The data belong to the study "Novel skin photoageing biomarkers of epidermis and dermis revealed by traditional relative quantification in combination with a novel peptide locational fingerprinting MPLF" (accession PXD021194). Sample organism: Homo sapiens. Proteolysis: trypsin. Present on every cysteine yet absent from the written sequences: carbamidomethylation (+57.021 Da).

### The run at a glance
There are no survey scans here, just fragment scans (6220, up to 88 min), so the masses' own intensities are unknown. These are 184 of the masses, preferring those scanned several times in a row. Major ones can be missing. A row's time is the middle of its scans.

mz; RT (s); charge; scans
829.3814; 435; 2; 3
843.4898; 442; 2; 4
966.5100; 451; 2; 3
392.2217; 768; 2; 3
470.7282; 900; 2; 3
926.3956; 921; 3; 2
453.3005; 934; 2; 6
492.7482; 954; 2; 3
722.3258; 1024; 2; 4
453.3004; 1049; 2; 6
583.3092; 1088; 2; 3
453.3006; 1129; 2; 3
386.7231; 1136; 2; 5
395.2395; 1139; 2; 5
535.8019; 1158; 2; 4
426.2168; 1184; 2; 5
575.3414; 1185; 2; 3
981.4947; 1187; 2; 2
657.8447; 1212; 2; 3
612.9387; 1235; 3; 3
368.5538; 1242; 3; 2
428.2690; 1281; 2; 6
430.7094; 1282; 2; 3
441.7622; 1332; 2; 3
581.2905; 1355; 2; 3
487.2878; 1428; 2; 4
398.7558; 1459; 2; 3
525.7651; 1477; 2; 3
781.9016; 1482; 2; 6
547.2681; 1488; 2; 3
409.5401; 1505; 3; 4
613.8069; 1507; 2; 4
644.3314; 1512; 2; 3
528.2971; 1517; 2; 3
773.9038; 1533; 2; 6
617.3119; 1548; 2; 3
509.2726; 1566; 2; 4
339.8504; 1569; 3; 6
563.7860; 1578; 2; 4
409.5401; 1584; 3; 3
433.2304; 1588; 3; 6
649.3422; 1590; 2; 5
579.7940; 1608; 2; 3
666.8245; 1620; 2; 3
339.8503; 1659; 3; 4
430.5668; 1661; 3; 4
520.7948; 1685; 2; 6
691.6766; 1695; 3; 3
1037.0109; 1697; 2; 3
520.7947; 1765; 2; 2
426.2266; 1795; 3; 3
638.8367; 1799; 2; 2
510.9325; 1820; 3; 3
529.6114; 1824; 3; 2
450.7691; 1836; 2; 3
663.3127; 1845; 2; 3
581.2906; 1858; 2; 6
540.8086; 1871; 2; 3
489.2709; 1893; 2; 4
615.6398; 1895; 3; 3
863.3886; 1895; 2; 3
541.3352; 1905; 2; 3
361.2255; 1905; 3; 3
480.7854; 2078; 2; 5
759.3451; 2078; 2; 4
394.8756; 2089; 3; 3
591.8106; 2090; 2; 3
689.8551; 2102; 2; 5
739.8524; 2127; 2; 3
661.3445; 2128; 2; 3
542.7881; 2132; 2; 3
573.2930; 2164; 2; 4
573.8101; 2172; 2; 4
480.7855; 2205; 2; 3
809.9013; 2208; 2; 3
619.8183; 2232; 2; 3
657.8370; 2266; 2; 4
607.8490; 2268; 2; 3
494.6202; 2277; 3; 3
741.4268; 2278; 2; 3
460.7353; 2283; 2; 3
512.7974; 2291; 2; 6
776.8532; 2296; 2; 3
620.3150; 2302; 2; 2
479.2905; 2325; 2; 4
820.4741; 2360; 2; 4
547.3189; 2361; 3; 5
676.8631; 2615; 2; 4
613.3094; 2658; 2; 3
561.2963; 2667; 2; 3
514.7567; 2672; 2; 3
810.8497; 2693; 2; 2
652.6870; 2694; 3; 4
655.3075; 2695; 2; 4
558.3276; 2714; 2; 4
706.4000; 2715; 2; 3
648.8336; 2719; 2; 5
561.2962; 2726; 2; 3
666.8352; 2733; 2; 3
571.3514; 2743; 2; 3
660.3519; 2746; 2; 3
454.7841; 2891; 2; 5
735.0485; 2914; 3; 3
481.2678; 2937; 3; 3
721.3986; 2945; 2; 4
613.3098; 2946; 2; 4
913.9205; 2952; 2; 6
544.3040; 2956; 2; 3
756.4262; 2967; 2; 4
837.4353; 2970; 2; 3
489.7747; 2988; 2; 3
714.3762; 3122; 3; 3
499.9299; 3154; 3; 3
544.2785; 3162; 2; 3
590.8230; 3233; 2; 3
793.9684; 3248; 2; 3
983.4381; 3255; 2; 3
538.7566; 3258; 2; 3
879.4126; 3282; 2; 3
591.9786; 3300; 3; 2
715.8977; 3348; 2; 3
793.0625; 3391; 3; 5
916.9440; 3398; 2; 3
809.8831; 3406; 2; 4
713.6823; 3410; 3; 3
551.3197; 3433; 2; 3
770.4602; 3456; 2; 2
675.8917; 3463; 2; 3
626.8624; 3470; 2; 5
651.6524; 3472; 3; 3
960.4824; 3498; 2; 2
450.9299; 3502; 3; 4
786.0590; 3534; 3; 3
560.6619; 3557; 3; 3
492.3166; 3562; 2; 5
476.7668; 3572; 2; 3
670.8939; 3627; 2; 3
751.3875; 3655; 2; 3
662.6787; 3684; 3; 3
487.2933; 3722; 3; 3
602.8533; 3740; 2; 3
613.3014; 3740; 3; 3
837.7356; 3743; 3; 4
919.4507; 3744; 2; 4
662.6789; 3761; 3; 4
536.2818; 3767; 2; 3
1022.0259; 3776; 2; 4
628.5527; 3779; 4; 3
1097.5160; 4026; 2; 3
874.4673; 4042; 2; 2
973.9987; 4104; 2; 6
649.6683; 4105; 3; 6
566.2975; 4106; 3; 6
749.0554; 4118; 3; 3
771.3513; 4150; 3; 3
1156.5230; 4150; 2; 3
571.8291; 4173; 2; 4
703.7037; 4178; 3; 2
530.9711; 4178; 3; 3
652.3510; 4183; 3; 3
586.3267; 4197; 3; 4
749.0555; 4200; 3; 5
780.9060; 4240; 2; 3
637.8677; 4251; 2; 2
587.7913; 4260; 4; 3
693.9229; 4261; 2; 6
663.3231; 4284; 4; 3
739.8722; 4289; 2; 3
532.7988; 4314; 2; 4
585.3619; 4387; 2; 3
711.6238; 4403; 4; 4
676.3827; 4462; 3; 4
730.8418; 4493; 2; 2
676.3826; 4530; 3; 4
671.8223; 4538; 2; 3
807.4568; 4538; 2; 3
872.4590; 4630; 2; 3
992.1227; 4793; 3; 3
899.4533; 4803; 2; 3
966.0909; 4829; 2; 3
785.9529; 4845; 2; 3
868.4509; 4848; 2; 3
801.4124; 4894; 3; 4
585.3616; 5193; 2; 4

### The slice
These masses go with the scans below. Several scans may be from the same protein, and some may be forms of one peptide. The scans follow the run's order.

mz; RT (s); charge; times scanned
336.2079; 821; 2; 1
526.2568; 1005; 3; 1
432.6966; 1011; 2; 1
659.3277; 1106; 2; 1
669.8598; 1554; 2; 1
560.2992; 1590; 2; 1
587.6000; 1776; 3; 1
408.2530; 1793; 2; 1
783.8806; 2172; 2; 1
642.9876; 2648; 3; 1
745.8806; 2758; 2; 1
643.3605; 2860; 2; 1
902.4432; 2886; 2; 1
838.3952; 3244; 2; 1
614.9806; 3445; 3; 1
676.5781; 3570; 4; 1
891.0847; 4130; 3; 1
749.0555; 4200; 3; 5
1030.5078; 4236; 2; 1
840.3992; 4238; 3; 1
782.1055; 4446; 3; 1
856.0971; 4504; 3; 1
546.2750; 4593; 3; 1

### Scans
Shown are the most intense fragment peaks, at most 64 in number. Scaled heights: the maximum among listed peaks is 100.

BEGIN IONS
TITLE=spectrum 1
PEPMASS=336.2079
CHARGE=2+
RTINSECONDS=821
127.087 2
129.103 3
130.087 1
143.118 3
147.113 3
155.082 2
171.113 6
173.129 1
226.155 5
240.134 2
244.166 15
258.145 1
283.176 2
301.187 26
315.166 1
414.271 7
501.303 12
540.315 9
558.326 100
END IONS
Fragment annotation: 147.11 -> y1 +K; 244.17 -> y2 +P; 301.19 -> y3 +G; 414.27 -> y4 +I; 501.30 -> y5 +S; 558.33 -> y6 +G; 171.11 -> b2 +IG; 258.15 -> b3 +S; 129.10 -> y1-H2O; 130.09 -> y1-NH3; 226.16 -> y2-H2O; 283.18 -> y3-H2O; 540.32 -> y6-H2O; 240.13 -> b3-H2O; 143.12 -> a2; 127.09 -> int. GP-CO; 155.08 -> int. GP; 315.17 -> int. GSIG
Top candidate: IGSIGPK (high)
From: Collagen alpha-3(VI) chain (COL6A3, P12111) (or a close relative)

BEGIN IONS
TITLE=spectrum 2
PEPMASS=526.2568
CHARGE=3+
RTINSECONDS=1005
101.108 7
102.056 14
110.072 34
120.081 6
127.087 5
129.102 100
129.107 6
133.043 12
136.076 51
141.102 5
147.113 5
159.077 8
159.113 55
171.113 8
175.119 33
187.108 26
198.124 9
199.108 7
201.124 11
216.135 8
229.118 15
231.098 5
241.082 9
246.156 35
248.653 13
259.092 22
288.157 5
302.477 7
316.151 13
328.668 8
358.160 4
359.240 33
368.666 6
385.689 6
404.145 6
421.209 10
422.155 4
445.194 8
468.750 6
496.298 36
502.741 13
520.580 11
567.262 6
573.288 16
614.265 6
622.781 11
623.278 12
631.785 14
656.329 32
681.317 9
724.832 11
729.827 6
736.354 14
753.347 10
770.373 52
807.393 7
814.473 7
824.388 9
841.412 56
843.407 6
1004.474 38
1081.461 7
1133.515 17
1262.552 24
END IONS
Fragment annotation: nothing assigned
Top candidate: no confident match

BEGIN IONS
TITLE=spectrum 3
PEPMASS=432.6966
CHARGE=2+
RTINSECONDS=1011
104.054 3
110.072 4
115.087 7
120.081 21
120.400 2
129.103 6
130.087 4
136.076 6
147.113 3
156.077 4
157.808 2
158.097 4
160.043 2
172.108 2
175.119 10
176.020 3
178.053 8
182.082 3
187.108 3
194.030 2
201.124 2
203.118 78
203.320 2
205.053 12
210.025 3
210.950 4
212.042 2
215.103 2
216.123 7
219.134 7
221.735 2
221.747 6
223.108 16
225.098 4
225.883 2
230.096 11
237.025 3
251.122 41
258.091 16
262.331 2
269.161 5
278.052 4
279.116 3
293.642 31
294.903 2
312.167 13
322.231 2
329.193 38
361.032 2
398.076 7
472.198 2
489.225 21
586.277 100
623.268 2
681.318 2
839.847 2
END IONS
Fragment annotation: 175.12 -> y1 +R; 489.23 -> y4 +GCP; 586.28 -> y5 +P; 293.64 -> y5^2; 279.12 -> b2 +MF; 472.20 -> y4-NH3; 251.12 -> a2; 230.10 -> int. CP-CO; 258.09 -> int. CP; 104.05 -> imm. M; 120.08 -> imm. F
Top candidate: MFPGCPR (medium)
From: Coagulation factor V (F5, P12259), if the peptide is right

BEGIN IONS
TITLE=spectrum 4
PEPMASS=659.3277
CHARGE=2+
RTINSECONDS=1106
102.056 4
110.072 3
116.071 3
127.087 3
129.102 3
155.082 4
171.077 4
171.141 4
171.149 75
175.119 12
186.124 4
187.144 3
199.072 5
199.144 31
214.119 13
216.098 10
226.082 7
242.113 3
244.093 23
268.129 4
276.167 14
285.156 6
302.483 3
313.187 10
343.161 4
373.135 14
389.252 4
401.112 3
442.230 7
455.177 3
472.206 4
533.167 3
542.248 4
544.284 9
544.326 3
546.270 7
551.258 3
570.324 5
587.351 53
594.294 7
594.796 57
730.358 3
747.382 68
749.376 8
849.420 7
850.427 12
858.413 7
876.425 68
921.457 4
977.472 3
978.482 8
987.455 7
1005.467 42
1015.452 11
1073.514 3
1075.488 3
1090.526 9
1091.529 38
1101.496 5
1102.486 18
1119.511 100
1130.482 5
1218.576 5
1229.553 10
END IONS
Fragment annotation: 175.12 -> y1 +R; 276.17 -> y2 +T; 389.25 -> y3 +I; 587.35 -> y5 +PT; 747.38 -> y6 +C; 876.43 -> y7 +E; 1005.47 -> y8 +E; 1119.51 -> y9 +N; 1218.58 -> y10 +V; 199.14 -> b2 +VV; 313.19 -> b3 +N; 442.23 -> b4 +E; 570.32 -> y5-NH3; 730.36 -> y6-NH3; 858.41 -> y7-H2O; 987.46 -> y8-H2O; 1101.50 -> y9-H2O; 1102.49 -> y9-NH3; 551.26 -> y9-H2O^2; 171.15 -> a2; 186.12 -> int. VN-CO; 214.12 -> int. VN; 216.10 -> int. NE-CO; 226.08 -> int. NE-H2O; 244.09 -> int. NE; 343.16 -> int. VNE; 373.14 -> int. NEE; 472.21 -> int. VNEE; 533.17 -> int. NEEC; 102.06 -> imm. E
Top candidate: VVNEECPTITR (high)
From: Adipocyte enhancer-binding protein 1 (AEBP1, Q8IUX7)

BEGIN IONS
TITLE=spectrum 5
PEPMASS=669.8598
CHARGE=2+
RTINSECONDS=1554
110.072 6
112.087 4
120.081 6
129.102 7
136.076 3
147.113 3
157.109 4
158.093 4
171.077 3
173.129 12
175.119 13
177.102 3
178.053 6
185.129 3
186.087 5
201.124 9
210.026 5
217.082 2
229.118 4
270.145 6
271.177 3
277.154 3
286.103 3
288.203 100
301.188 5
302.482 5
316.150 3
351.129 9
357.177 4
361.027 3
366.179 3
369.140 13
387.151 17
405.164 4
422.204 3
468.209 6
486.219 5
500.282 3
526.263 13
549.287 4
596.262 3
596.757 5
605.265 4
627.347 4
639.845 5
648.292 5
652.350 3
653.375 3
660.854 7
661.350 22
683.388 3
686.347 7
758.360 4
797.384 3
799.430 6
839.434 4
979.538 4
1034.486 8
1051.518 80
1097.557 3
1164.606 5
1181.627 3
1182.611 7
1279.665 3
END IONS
Fragment annotation: 175.12 -> y1 +R; 288.20 -> y2 +L; 653.38 -> y5 +LHD; 839.43 -> y7 +GE; 1182.61 -> y10 +TLE; 500.28 -> b4; 686.35 -> b6 +GE; 799.43 -> b7 +L; 1051.52 -> b9 +HD; 526.26 -> b9^2; 1164.61 -> b10 +L; 157.11 -> y1-H2O; 158.09 -> y1-NH3; 271.18 -> y2-NH3; 1034.49 -> b9-NH3; 660.85 -> precursor-H2O^2; 661.35 -> precursor-NH3^2; 201.12 -> int. DL-CO; 229.12 -> int. DL; 366.18 -> int. LHD; 110.07 -> imm. H; 112.09 -> imm. R-NH3
Top candidate: RTLEGELHDLR (high)
From: Prelamin-A/C (LMNA, P02545)

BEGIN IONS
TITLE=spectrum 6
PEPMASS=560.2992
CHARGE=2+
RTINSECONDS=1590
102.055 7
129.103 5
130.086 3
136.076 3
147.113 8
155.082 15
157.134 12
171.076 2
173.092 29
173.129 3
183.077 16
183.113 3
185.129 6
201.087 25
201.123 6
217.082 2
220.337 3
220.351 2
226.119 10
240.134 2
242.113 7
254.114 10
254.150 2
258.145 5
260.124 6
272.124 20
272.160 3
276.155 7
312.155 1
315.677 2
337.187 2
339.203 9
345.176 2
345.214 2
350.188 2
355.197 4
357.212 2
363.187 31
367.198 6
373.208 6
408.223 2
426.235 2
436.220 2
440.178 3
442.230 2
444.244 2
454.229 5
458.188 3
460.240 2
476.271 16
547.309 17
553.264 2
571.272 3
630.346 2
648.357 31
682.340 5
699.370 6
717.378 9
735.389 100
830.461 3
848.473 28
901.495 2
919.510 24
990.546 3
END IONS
Fragment annotation: 147.11 -> y1 +K; 276.16 -> y2 +E; 363.19 -> y3 +S; 476.27 -> y4 +L; 547.31 -> y5 +A; 648.36 -> y6 +T; 735.39 -> y7 +S; 848.47 -> y8 +L; 919.51 -> y9 +A; 990.55 -> y10 +A; 201.09 -> b2 +EA; 272.12 -> b3 +A; 129.10 -> y1-H2O; 130.09 -> y1-NH3; 258.15 -> y2-H2O; 345.18 -> y3-H2O; 630.35 -> y6-H2O; 315.68 -> y6-H2O^2; 717.38 -> y7-H2O; 830.46 -> y8-H2O; 901.50 -> y9-H2O; 183.08 -> b2-H2O; 254.11 -> b3-H2O; 367.20 -> b4-H2O; 454.23 -> b5-H2O; 102.06 -> a1; 173.09 -> a2; 157.13 -> int. AL-CO; 173.13 -> int. LS-CO; 183.11 -> int. LS-H2O; 185.13 -> int. AL; 201.12 -> int. LS; 217.08 -> int. SE; 242.11 -> int. STA-H2O; 254.15 -> int. ALS-H2O; 260.12 -> int. STA; 272.16 -> int. ALS; 373.21 -> int. ALST
Top candidate: EAALSTALSEK (high)
From: Prelamin-A/C (LMNA, P02545)

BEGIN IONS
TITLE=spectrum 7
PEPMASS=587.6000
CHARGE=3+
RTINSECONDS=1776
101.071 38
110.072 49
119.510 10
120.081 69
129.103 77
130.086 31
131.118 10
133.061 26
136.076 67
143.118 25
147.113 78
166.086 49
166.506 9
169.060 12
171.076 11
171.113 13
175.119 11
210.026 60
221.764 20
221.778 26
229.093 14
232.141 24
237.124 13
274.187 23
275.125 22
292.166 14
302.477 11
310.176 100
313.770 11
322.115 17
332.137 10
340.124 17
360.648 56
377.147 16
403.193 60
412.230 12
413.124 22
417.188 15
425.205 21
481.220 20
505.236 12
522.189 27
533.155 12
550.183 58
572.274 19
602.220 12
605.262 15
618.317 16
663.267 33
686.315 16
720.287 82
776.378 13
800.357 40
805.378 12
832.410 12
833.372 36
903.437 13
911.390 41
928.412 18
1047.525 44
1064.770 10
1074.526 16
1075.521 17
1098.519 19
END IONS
Fragment annotation: 147.11 -> y1 +K; 310.18 -> y2 +Y; 425.21 -> y3 +D; 572.27 -> y4 +F; 686.32 -> y5 +N; 800.36 -> y6 +N; 928.41 -> y7 +Q; 1098.52 -> y9 +GI; 413.12 -> b3 +DCH; 550.18 -> b4 +H; 663.27 -> b5 +L; 332.14 -> b5^2; 720.29 -> b6 +G; 360.65 -> b6^2; 833.37 -> b7 +I; 417.19 -> b7^2; 481.22 -> b8^2 +Q; 129.10 -> y1-H2O; 130.09 -> y1-NH3; 292.17 -> y2-H2O; 911.39 -> y7-NH3; 522.19 -> a4; 805.38 -> a7; 143.12 -> int. LG-CO; 171.11 -> int. LG; 229.09 -> int. NN; 275.13 -> int. HH; 377.15 -> int. NFD; 101.07 -> imm. Q; 110.07 -> imm. H; 120.08 -> imm. F; 136.08 -> imm. Y
Top candidate: DCHHLGIQNNFDYK (high)
From: Deoxynucleoside triphosphate triphosphohydrolase SAMHD1 (SAMHD1, Q9Y3Z3)

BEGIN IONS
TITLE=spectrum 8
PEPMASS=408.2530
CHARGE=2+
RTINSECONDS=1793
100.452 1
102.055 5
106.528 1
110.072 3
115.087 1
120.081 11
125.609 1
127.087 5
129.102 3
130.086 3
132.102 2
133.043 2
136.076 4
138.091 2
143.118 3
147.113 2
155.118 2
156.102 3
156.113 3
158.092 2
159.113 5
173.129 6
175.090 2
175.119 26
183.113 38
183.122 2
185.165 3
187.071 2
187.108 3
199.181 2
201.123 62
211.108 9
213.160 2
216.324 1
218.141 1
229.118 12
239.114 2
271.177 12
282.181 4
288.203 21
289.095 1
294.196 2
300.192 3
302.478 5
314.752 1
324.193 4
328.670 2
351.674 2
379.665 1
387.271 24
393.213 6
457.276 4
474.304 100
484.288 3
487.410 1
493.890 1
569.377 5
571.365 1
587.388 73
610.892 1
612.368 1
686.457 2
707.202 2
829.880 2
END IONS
Fragment annotation: 175.12 -> y1 +R; 288.20 -> y2 +I; 387.27 -> y3 +V; 474.30 -> y4 +S; 587.39 -> y5 +L; 294.20 -> y5^2; 686.46 -> y6 +V; 229.12 -> b2 +EV; 158.09 -> y1-NH3; 271.18 -> y2-NH3; 457.28 -> y4-NH3; 569.38 -> y5-H2O; 211.11 -> b2-H2O; 324.19 -> b3-H2O; 102.06 -> a1; 201.12 -> a2; 159.11 -> int. SV-CO; 185.17 -> int. VL-CO; 187.11 -> int. SV; 213.16 -> int. VL; 282.18 -> int. VLS-H2O; 300.19 -> int. VLS
Top candidate: EVLSVIR (high)
From: Dihydropyrimidinase-related protein 2 (DPYSL2, Q16555) (or a close relative)

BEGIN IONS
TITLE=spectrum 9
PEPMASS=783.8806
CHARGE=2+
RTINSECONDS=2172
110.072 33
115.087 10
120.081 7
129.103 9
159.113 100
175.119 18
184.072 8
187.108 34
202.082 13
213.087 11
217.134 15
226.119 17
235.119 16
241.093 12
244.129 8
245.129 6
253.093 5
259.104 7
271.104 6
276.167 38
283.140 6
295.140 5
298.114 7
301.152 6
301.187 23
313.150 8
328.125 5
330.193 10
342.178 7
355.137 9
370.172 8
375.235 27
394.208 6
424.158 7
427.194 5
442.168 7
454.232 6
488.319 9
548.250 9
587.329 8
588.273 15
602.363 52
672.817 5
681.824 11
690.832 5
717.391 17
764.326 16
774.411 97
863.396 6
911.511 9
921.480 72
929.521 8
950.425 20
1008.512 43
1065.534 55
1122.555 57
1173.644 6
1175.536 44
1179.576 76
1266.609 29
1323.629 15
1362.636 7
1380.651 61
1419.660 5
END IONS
Fragment annotation: 175.12 -> y1 +R; 276.17 -> y2 +T; 375.24 -> y3 +V; 488.32 -> y4 +L; 602.36 -> y5 +N; 717.39 -> y6 +D; 774.41 -> y7 +G; 921.48 -> y8 +F; 1008.51 -> y9 +S; 1065.53 -> y10 +G; 1122.56 -> y11 +G; 1179.58 -> y12 +G; 1266.61 -> y13 +S; 1323.63 -> y14 +G; 1380.65 -> y15 +G; 690.83 -> y15^2; 187.11 -> b2 +SV; 244.13 -> b3 +G; 301.15 -> b4 +G; 1362.64 -> y15-H2O; 681.82 -> y15-H2O^2; 226.12 -> b3-H2O; 283.14 -> b4-H2O; 370.17 -> b5-H2O; 427.19 -> b6-H2O; 159.11 -> a2; 184.07 -> int. GGS-H2O; 202.08 -> int. GGS; 259.10 -> int. GGSG; 120.08 -> imm. F
Top candidate: SVGGSGGGSFGDNLVTR (high)
From: Prelamin-A/C (LMNA, P02545)

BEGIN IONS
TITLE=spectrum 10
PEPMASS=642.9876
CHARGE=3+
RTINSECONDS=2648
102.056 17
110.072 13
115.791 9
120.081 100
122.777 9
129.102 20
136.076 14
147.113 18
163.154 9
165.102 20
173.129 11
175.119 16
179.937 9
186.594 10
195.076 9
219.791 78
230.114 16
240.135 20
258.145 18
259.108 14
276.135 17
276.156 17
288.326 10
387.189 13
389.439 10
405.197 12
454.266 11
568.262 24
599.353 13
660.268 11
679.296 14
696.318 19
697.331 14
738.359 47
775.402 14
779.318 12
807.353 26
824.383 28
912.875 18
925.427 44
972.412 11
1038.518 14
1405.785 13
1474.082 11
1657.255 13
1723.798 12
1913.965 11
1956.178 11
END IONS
Fragment annotation: 147.11 -> y1 +K; 276.16 -> y2 +E; 405.20 -> y3 +E; 568.26 -> y4 +Y; 696.32 -> y5 +Q; 824.38 -> y6 +Q; 925.43 -> y7 +T; 1038.52 -> y8 +L; 276.14 -> b2 +FQ; 775.40 -> b6; 129.10 -> y1-H2O; 258.15 -> y2-H2O; 387.19 -> y3-H2O; 679.30 -> y5-NH3; 807.35 -> y6-NH3; 259.11 -> b2-NH3; 230.11 -> int. TQ; 102.06 -> imm. E; 120.08 -> imm. F; 136.08 -> imm. Y
Top candidate: FQKEIENLTQQYEEK (high)
From: Myosin-11 (MYH11, P35749)

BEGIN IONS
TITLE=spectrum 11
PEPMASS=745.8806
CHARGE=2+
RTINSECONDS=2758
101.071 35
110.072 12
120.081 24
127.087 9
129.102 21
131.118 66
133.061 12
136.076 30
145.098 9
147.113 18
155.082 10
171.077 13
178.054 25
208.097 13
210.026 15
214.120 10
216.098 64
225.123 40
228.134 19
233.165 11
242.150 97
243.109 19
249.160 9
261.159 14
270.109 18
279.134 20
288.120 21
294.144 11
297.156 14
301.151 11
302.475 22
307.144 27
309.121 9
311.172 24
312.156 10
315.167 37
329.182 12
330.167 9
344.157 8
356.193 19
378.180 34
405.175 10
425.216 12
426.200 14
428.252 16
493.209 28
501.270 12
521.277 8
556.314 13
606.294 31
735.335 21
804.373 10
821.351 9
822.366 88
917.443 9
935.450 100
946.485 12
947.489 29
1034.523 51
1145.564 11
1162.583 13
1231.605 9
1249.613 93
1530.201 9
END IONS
Fragment annotation: 147.11 -> y1 +K; 307.14 -> y2 +C; 378.18 -> y3 +A; 493.21 -> y4 +D; 606.29 -> y5 +L; 735.34 -> y6 +E; 822.37 -> y7 +S; 935.45 -> y8 +I; 1034.52 -> y9 +V; 1162.58 -> y10 +Q; 1249.61 -> y11 +S; 242.15 -> b2 +LQ; 329.18 -> b3 +S; 556.31 -> b5 +QV; 129.10 -> y1-H2O; 917.44 -> y8-H2O; 1231.61 -> y11-H2O; 225.12 -> b2-NH3; 311.17 -> b3-H2O; 312.16 -> b3-NH3; 216.10 -> int. QS; 228.13 -> int. QV; 297.16 -> int. SQV-H2O; 315.17 -> int. SQV; 330.17 -> int. ISE; 344.16 -> int. QSQ; 428.25 -> int. SQVI; 101.07 -> imm. Q
Top candidate: LQSQVISELDACK (high)
From: EMILIN-2 (EMILIN2, Q9BXX0)

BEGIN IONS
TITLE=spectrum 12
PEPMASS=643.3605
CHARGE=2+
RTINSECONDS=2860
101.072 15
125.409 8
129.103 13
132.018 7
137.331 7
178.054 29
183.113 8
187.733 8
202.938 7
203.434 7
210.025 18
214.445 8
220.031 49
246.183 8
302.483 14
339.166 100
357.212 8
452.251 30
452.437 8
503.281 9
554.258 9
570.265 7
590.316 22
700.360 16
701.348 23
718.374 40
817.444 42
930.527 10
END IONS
Fragment annotation: 246.18 -> y2 +VK; 700.36 -> b7; 129.10 -> y1-H2O
Top candidate: GLAKDTNPTAAVK (low)
From: Hexokinase HKDC1 (HKDC1, Q2TB90), if the peptide is right

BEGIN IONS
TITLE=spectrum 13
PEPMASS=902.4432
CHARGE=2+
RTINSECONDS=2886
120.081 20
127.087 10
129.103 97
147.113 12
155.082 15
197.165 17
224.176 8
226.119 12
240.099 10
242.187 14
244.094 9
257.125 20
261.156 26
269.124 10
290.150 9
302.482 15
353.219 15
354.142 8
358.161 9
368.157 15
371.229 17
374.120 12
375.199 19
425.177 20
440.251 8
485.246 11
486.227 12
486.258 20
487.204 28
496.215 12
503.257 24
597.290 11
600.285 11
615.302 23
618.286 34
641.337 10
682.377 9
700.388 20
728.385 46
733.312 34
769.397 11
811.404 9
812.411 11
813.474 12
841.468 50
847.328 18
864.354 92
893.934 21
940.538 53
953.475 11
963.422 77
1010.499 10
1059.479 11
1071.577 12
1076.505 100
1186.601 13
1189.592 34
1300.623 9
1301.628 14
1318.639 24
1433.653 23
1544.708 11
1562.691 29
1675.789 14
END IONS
Fragment annotation: 147.11 -> y1 +K; 261.16 -> y2 +N; 375.20 -> y3 +N; 503.26 -> y4 +Q; 618.29 -> y5 +D; 733.31 -> y6 +D; 864.35 -> y7 +M; 963.42 -> y8 +V; 1076.51 -> y9 +L; 1189.59 -> y10 +I; 1318.64 -> y11 +E; 1433.65 -> y12 +D; 1562.69 -> y13 +E; 1675.79 -> y14 +L; 242.19 -> b2 +KL; 371.23 -> b3 +E; 486.26 -> b4 +D; 615.30 -> b5 +E; 728.39 -> b6 +I; 841.47 -> b7 +L; 940.54 -> b8 +V; 1071.58 -> b9 +M; 1186.60 -> b10 +D; 1301.63 -> b11 +D; 129.10 -> y1-H2O; 485.25 -> y4-H2O; 486.23 -> y4-NH3; 847.33 -> y7-NH3; 1059.48 -> y9-NH3; 1300.62 -> y11-H2O; 224.18 -> b2-H2O; 353.22 -> b3-H2O; 597.29 -> b5-H2O; 700.39 -> a6; 813.47 -> a7; 893.93 -> precursor-NH3^2; 244.09 -> int. DQ; 358.16 -> int. LED; 374.12 -> int. EDE; 487.20 -> int. LEDE
Top candidate: KLEDEILVMDDQNNK (high)
From: Myosin-11 (MYH11, P35749)

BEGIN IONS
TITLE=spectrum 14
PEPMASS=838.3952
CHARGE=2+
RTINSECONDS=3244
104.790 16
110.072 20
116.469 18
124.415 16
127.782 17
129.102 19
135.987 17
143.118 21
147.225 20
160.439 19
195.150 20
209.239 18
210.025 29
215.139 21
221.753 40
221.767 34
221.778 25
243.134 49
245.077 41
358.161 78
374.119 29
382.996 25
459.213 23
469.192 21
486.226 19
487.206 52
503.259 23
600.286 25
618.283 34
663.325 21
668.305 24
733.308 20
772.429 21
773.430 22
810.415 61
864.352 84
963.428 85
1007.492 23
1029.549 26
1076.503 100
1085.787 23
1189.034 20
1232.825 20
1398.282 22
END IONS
Relative to scan 13, this peptide measures about 128.10 Da lighter. Shared peaks include scan 13's y4, y5, y6, y7, y8 and y9. Moved by the same mass: that scan's b3 to 243.13 (b2 here), b4 to 358.16 (b3 here), b5 to 487.21 (b4 here), b6 to 600.29 (b5 here).
Fragment annotation: 503.26 -> y4; 618.28 -> y5 +D; 733.31 -> y6 +D; 864.35 -> y7 +M; 963.43 -> y8 +V; 1076.50 -> y9 +L; 243.13 -> b2 +LE; 358.16 -> b3 +D; 487.21 -> b4 +E; 600.29 -> b5 +I; 129.10 -> y1-H2O; 486.23 -> y4-NH3; 469.19 -> b4-H2O; 215.14 -> a2; 245.08 -> int. ED; 374.12 -> int. EDE
Top candidate: LEDEILVMDDQNNK (high)
From: Myosin-11 (MYH11, P35749)

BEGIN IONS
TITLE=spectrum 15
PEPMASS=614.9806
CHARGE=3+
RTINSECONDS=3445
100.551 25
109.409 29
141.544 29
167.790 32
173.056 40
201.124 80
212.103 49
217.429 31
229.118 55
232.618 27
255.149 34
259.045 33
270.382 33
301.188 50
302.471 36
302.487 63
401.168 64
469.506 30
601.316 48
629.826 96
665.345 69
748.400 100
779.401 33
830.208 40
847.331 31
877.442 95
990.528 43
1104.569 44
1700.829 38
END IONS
Fragment annotation: 301.19 -> y3 +GPK; 748.40 -> y7; 877.44 -> y8 +E; 990.53 -> y9 +L; 1104.57 -> y10 +N; 601.32 -> y11^2 +P; 629.83 -> y12^2 +G; 665.35 -> y13^2 +A; 779.40 -> y15^2 +DI; 173.06 -> b2 +GD; 401.17 -> b4 +LD; 201.12 -> int. DL-CO; 212.10 -> int. PN; 229.12 -> int. DL
Top candidate: GDLDIAGPNLEGDFKGPK (high)
From: Neuroblast differentiation-associated protein AHNAK (AHNAK, Q09666)

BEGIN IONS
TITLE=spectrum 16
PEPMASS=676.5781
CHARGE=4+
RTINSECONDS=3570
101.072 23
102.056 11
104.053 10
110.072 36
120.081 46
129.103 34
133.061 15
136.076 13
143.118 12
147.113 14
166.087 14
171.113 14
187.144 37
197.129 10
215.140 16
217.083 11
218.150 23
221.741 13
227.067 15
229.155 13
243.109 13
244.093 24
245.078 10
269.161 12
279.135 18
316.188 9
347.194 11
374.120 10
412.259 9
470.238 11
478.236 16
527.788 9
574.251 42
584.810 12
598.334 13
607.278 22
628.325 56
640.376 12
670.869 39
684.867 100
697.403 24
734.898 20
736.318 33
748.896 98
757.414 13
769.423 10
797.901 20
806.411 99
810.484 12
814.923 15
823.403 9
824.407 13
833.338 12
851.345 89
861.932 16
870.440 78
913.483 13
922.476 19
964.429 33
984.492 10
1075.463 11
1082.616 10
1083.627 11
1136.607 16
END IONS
Fragment annotation: 147.11 -> y1 +K; 218.15 -> y2 +A; 347.19 -> y3 +E; 478.24 -> y4 +M; 607.28 -> y5 +E; 736.32 -> y6 +E; 851.35 -> y7 +D; 964.43 -> y8 +L; 640.38 -> b5; 769.42 -> b6 +E; 527.79 -> b8^2 +ER; 584.81 -> b9^2 +N; 628.33 -> b10^2 +S; 684.87 -> b11^2 +L; 748.90 -> b12^2 +Q; 806.41 -> b13^2 +D; 870.44 -> b14^2 +Q; 984.49 -> b16^2 +LD; 129.10 -> y1-H2O; 833.34 -> y7-H2O; 1075.46 -> y9-NH3; 797.90 -> b13-NH3^2; 861.93 -> b14-NH3^2; 217.08 -> int. DE-CO; 227.07 -> int. DE-H2O; 244.09 -> int. QD; 245.08 -> int. DE; 374.12 -> int. DEE; 101.07 -> imm. Q; 102.06 -> imm. E; 104.05 -> imm. M
Top candidate: LRQLEEERNSLQDQLDEEMEAK (high)
From: Myosin-11 (MYH11, P35749)

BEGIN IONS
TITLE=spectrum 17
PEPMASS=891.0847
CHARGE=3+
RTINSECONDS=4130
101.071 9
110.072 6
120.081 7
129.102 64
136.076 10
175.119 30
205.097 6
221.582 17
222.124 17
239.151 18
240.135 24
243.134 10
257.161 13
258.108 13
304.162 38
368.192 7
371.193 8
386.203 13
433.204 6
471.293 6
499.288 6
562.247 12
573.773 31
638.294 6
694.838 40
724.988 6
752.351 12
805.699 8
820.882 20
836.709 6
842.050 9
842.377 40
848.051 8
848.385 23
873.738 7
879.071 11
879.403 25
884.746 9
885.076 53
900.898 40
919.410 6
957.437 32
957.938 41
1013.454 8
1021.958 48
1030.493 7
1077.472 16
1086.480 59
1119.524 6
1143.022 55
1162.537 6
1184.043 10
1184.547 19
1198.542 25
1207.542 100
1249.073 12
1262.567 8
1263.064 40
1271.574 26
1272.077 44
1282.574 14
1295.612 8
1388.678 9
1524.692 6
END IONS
Fragment annotation: nothing assigned
Top candidate: not identified

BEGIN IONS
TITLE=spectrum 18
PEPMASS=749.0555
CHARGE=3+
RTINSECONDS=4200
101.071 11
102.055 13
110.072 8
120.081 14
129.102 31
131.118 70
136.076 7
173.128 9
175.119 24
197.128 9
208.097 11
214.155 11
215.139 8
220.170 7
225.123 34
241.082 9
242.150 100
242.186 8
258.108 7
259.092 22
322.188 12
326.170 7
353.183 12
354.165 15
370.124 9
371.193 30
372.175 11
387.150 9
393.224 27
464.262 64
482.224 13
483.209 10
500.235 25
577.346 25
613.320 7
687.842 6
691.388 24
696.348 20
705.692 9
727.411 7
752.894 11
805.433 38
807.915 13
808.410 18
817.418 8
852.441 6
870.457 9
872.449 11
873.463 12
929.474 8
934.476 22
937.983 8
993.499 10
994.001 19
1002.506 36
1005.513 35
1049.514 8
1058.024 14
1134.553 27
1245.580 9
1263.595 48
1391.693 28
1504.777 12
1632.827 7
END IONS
Fragment annotation: 175.12 -> y1 +R; 322.19 -> y2 +F; 393.22 -> y3 +A; 464.26 -> y4 +A; 577.35 -> y5 +L; 691.39 -> y6 +N; 805.43 -> y7 +N; 934.48 -> y8 +E; 1005.51 -> y9 +A; 1134.55 -> y10 +E; 1263.60 -> y11 +E; 1391.69 -> y12 +K; 696.35 -> y12^2; 1504.78 -> y13 +L; 752.89 -> y13^2; 1632.83 -> y14 +Q; 873.46 -> y15^2 +I; 937.98 -> y16^2 +E; 1002.51 -> y17^2 +E; 242.15 -> b2 +LQ; 371.19 -> b3 +E; 500.24 -> b4 +E; 613.32 -> b5 +I; 1245.58 -> y11-H2O; 687.84 -> y12-NH3^2; 807.92 -> y14-H2O^2; 808.41 -> y14-NH3^2; 929.47 -> y16-NH3^2; 993.50 -> y17-H2O^2; 994.00 -> y17-NH3^2; 1058.02 -> y18-NH3^2; 225.12 -> b2-NH3; 353.18 -> b3-H2O; 354.17 -> b3-NH3; 482.22 -> b4-H2O; 483.21 -> b4-NH3; 214.16 -> a2; 241.08 -> int. EE-H2O; 242.19 -> int. LK; 258.11 -> int. QE; 259.09 -> int. EE; 372.18 -> int. EEI; 387.15 -> int. QEE; 101.07 -> imm. Q; 102.06 -> imm. E; 120.08 -> imm. F
Top candidate: LQEEIQLKEEAENNLAAFR (high)
From: Desmin (DES, P17661)

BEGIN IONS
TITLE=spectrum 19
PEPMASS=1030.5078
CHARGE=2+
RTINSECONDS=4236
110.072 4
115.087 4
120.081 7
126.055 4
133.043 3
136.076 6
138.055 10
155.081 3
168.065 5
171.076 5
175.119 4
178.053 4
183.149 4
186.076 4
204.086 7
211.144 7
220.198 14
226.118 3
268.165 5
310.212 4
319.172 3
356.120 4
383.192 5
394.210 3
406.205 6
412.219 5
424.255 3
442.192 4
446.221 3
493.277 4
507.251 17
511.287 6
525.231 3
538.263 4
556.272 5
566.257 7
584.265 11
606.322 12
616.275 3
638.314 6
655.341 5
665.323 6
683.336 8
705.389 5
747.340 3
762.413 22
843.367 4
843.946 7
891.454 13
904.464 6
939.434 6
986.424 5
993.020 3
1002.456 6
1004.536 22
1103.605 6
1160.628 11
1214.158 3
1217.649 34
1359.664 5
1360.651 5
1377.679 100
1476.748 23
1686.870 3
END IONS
Fragment annotation: 175.12 -> y1 +R; 319.17 -> y3 +GS; 406.21 -> y4 +S; 507.25 -> y5 +T; 606.32 -> y6 +V; 705.39 -> y7 +V; 762.41 -> y8 +G; 891.45 -> y9 +E; 1004.54 -> y10 +L; 1103.61 -> y11 +V; 1160.63 -> y12 +G; 1217.65 -> y13 +G; 1377.68 -> y14 +C; 1476.75 -> y15 +V; 1686.87 -> y17 +PL; 843.95 -> y17^2; 584.27 -> b7; 683.34 -> b8 +V; 843.37 -> b9 +C; 1359.66 -> y14-H2O; 1360.65 -> y14-NH3; 356.12 -> b5-H2O; 566.26 -> b7-H2O; 665.32 -> b8-H2O; 556.27 -> a7; 655.34 -> a8; 155.08 -> int. GP; 183.15 -> int. PL-CO; 211.14 -> int. PL; 268.17 -> int. GPL; 310.21 -> int. PLV; 133.04 -> imm. C(cam)
Top candidate: GDSGGPLVCGGVLEGVVTSGSR (high)
From: Complement factor D (CFD, P00746)

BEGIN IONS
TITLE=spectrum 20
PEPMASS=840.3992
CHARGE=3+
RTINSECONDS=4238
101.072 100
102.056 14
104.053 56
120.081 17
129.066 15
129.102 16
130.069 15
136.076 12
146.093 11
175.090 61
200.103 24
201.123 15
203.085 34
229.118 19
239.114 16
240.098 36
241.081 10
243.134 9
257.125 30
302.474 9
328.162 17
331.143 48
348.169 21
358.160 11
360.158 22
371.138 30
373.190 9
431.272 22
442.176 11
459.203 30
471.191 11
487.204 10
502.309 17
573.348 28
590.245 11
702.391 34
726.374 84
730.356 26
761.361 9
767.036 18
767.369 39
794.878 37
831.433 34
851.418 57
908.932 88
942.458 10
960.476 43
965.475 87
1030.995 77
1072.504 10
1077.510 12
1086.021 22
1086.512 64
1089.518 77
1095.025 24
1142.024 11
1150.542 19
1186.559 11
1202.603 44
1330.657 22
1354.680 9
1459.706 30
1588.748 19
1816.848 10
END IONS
Fragment annotation: 431.27 -> y3 +RQK; 502.31 -> y4 +A; 573.35 -> y5 +A; 702.39 -> y6 +E; 831.43 -> y7 +E; 960.48 -> y8 +E; 1089.52 -> y9 +E; 1202.60 -> y10 +L; 1330.66 -> y11 +Q; 1459.71 -> y12 +E; 730.36 -> y12^2; 1588.75 -> y13 +E; 794.88 -> y13^2; 851.42 -> y14^2 +L; 1816.85 -> y15 +D; 908.93 -> y15^2; 965.48 -> y16^2 +L; 1031.00 -> y17^2 +M; 1095.03 -> y18^2 +Q; 203.09 -> b2 +MA; 331.14 -> b3 +Q; 459.20 -> b4 +Q; 590.25 -> b5 +M; 129.10 -> y1-H2O; 942.46 -> y8-H2O; 1086.02 -> y18-H2O^2; 1086.51 -> y18-NH3^2; 1150.54 -> y19-NH3^2; 442.18 -> b4-NH3; 175.09 -> a2; 200.10 -> int. AQ; 201.12 -> int. LD-CO; 229.12 -> int. LD; 243.13 -> int. LE; 257.13 -> int. QQ; 328.16 -> int. AQQ; 358.16 -> int. DLE; 360.16 -> int. MLD; 373.19 -> int. QML; 487.20 -> int. DLEE; 101.07 -> imm. Q; 102.06 -> imm. E; 104.05 -> imm. M
Top candidate: MAQQMLDLEEQLEEEEAARQK (high)
From: Myosin-11 (MYH11, P35749)

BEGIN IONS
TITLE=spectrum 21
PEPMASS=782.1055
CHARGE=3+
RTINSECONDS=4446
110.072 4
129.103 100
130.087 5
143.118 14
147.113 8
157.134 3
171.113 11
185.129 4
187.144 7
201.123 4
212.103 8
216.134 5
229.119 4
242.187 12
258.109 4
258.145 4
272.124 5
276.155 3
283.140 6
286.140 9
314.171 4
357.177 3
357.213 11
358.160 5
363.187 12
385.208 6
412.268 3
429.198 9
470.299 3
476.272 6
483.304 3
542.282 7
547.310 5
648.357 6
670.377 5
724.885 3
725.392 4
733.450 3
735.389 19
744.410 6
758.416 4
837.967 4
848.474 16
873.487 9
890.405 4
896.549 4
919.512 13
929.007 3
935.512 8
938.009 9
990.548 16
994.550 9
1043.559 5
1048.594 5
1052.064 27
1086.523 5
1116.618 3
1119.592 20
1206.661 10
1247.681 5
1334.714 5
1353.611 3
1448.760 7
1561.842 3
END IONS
Compared with scan 6, the neutral mass is about 1224.71 Da heavier. Recurring here: scan 6's y3, y4, y5, y6, y7, y8, y9 and y10.
Fragment annotation: 147.11 -> y1 +K; 276.16 -> y2 +E; 363.19 -> y3 +S; 476.27 -> y4 +L; 547.31 -> y5 +A; 648.36 -> y6 +T; 735.39 -> y7 +S; 848.47 -> y8 +L; 919.51 -> y9 +A; 990.55 -> y10 +A; 1119.59 -> y11 +E; 1247.68 -> y12 +K; 1334.71 -> y13 +S; 1448.76 -> y14 +N; 724.89 -> y14^2; 1561.84 -> y15 +L; 837.97 -> y16^2 +L; 873.49 -> y17^2 +A; 938.01 -> y18^2 +E; 994.55 -> y19^2 +L; 1052.06 -> y20^2 +D; 744.41 -> y21^3 +K; 242.19 -> b2 +LK; 357.21 -> b3 +D; 470.30 -> b4 +L; 670.38 -> b6 +EA; 896.55 -> b8 +LL; 129.10 -> y1-H2O; 130.09 -> y1-NH3; 258.15 -> y2-H2O; 929.01 -> y18-H2O^2; 1043.56 -> y20-NH3^2; 157.13 -> int. AL-CO; 185.13 -> int. AL; 201.12 -> int. LS; 216.13 -> int. SK; 229.12 -> int. DL; 272.12 -> int. EAA; 314.17 -> int. LEA; 358.16 -> int. DLE; 385.21 -> int. EAAL; 429.20 -> int. DLEA; 725.39 -> y14^2 13C
Top candidate: LKDLEALLNSKEAALSTALSEK (high)
From: Prelamin-A/C (LMNA, P02545)

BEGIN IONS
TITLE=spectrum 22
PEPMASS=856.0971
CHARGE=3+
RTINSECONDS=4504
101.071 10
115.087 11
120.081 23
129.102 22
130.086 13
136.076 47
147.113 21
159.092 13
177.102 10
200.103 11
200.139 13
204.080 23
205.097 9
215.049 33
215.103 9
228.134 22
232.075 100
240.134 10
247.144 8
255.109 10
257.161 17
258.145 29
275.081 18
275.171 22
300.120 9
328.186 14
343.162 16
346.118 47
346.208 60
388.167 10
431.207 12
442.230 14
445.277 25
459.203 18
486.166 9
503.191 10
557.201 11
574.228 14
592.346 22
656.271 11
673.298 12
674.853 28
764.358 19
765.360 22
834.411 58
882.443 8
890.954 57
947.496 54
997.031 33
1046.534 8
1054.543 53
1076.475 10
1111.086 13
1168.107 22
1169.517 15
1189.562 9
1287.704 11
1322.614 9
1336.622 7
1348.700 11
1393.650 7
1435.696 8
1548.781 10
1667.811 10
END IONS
Fragment annotation: 147.11 -> y1 +K; 275.17 -> y2 +Q; 346.21 -> y3 +A; 445.28 -> y4 +V; 592.35 -> y5 +F; 1348.70 -> y12; 674.85 -> y12^2; 1667.81 -> y15 +GFD; 834.41 -> y15^2; 890.95 -> y16^2 +L; 947.50 -> y17^2 +I; 997.03 -> y18^2 +V; 1054.54 -> y19^2 +D; 1111.09 -> y20^2 +L; 1168.11 -> y21^2 +N; 232.08 -> b2 +AC; 346.12 -> b3 +N; 459.20 -> b4 +L; 574.23 -> b5 +D; 673.30 -> b6 +V; 129.10 -> y1-H2O; 130.09 -> y1-NH3; 257.16 -> y2-H2O; 258.15 -> y2-NH3; 557.20 -> b5-NH3; 656.27 -> b6-NH3; 882.44 -> b8-NH3; 204.08 -> a2; 431.21 -> a4; 177.10 -> int. GF-CO; 200.10 -> int. AQ; 200.14 -> int. NL-CO; 205.10 -> int. GF; 215.10 -> int. DV; 228.13 -> int. NL; 247.14 -> int. VF; 275.08 -> int. CN; 328.19 -> int. LDV; 343.16 -> int. NLD; 388.17 -> int. CNL; 442.23 -> int. NLDV; 503.19 -> int. CNLD; 101.07 -> imm. Q; 120.08 -> imm. F
Top candidate: ACNLDVILGFDGSRDQNVFVAQK (high)
From: Collagen alpha-3(VI) chain (COL6A3, P12111)

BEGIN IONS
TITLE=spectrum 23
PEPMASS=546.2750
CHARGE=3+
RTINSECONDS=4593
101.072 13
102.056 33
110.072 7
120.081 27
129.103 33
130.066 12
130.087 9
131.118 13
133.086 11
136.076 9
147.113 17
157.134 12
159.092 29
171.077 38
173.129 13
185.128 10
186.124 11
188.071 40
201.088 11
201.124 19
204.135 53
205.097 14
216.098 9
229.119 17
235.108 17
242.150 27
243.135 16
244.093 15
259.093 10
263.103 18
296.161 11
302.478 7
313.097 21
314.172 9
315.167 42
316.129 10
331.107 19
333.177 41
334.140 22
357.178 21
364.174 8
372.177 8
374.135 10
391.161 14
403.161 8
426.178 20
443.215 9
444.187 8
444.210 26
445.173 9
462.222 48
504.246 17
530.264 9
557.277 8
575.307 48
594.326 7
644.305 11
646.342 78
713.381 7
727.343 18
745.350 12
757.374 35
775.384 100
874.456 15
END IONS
Fragment annotation: 147.11 -> y1 +K; 204.14 -> y2 +G; 333.18 -> y3 +E; 462.22 -> y4 +E; 575.31 -> y5 +L; 646.34 -> y6 +A; 775.38 -> y7 +E; 874.46 -> y8 +V; 242.15 -> b2 +LQ; 357.18 -> b3 +D; 504.25 -> b4 +F; 129.10 -> y1-H2O; 130.09 -> y1-NH3; 186.12 -> y2-H2O; 315.17 -> y3-H2O; 444.21 -> y4-H2O; 757.37 -> y7-H2O; 557.28 -> b5-H2O; 644.31 -> b6-H2O; 745.35 -> b7-H2O; 157.13 -> int. AL-CO; 173.13 -> int. TV-CO; 185.13 -> int. AL; 201.09 -> int. EA; 201.12 -> int. TV; 216.10 -> int. QD-CO; 229.12 -> int. VE; 235.11 -> int. DF-CO; 243.14 -> int. LE; 244.09 -> int. QD; 259.09 -> int. EE; 263.10 -> int. DF; 296.16 -> int. EAL-H2O; 314.17 -> int. EAL; 334.14 -> int. DFA; 372.18 -> int. LEE; 391.16 -> int. QDF; 443.22 -> int. EALE; 101.07 -> imm. Q; 102.06 -> imm. E; 120.08 -> imm. F
Top candidate: LQDFASTVEALEEGK (high)
From: Myosin-11 (MYH11, P35749)

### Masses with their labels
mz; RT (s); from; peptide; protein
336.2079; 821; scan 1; IGSIGPK; COL6A3 (or a close relative)
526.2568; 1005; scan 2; unassigned; -
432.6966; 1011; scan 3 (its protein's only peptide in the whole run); MFPGCPR (uncertain); F5, if the peptide is right (rests on one peptide)
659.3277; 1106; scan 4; VVNEECPTITR; AEBP1
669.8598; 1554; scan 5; RTLEGELHDLR; LMNA
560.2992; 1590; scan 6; EAALSTALSEK; LMNA
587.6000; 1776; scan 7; DCHHLGIQNNFDYK; SAMHD1
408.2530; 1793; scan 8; EVLSVIR; DPYSL2 (or a close relative)
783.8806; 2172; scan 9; SVGGSGGGSFGDNLVTR; LMNA
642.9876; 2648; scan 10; FQKEIENLTQQYEEK; MYH11
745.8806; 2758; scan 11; LQSQVISELDACK; EMILIN2
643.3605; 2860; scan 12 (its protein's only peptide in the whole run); GLAKDTNPTAAVK (uncertain); HKDC1, if the peptide is right (rests on one peptide)
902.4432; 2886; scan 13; KLEDEILVMDDQNNK; MYH11
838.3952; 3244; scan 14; LEDEILVMDDQNNK; MYH11
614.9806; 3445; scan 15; GDLDIAGPNLEGDFKGPK; AHNAK
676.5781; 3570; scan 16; LRQLEEERNSLQDQLDEEMEAK; MYH11
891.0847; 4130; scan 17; unassigned; -
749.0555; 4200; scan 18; LQEEIQLKEEAENNLAAFR; DES
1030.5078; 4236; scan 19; GDSGGPLVCGGVLEGVVTSGSR; CFD
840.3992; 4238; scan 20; MAQQMLDLEEQLEEEEAARQK; MYH11
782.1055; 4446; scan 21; LKDLEALLNSKEAALSTALSEK; LMNA
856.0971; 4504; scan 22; ACNLDVILGFDGSRDQNVFVAQK; COL6A3
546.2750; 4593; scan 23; LQDFASTVEALEEGK; MYH11

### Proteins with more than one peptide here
- Scans 1 and 22: 2 peptides of Collagen alpha-3(VI) chain (COL6A3, P12111). These scans cover residues 1834-1856 and 2046-2052 of its 3177 residues. 1 of the peptides could also come from a close relative.
- Scans 5, 6, 9 and 21: 4 peptides of Prelamin-A/C (LMNA, P02545). These scans cover residues 134-166 and 628-644 of its 664 residues.
- Scans 10, 13, 14, 16, 20 and 23: 6 peptides of Myosin-11 (MYH11, P35749). These scans cover residues 948-968, 982-996, 1338-1359, 1380-1394 and 1397-1411 of its 1972 residues.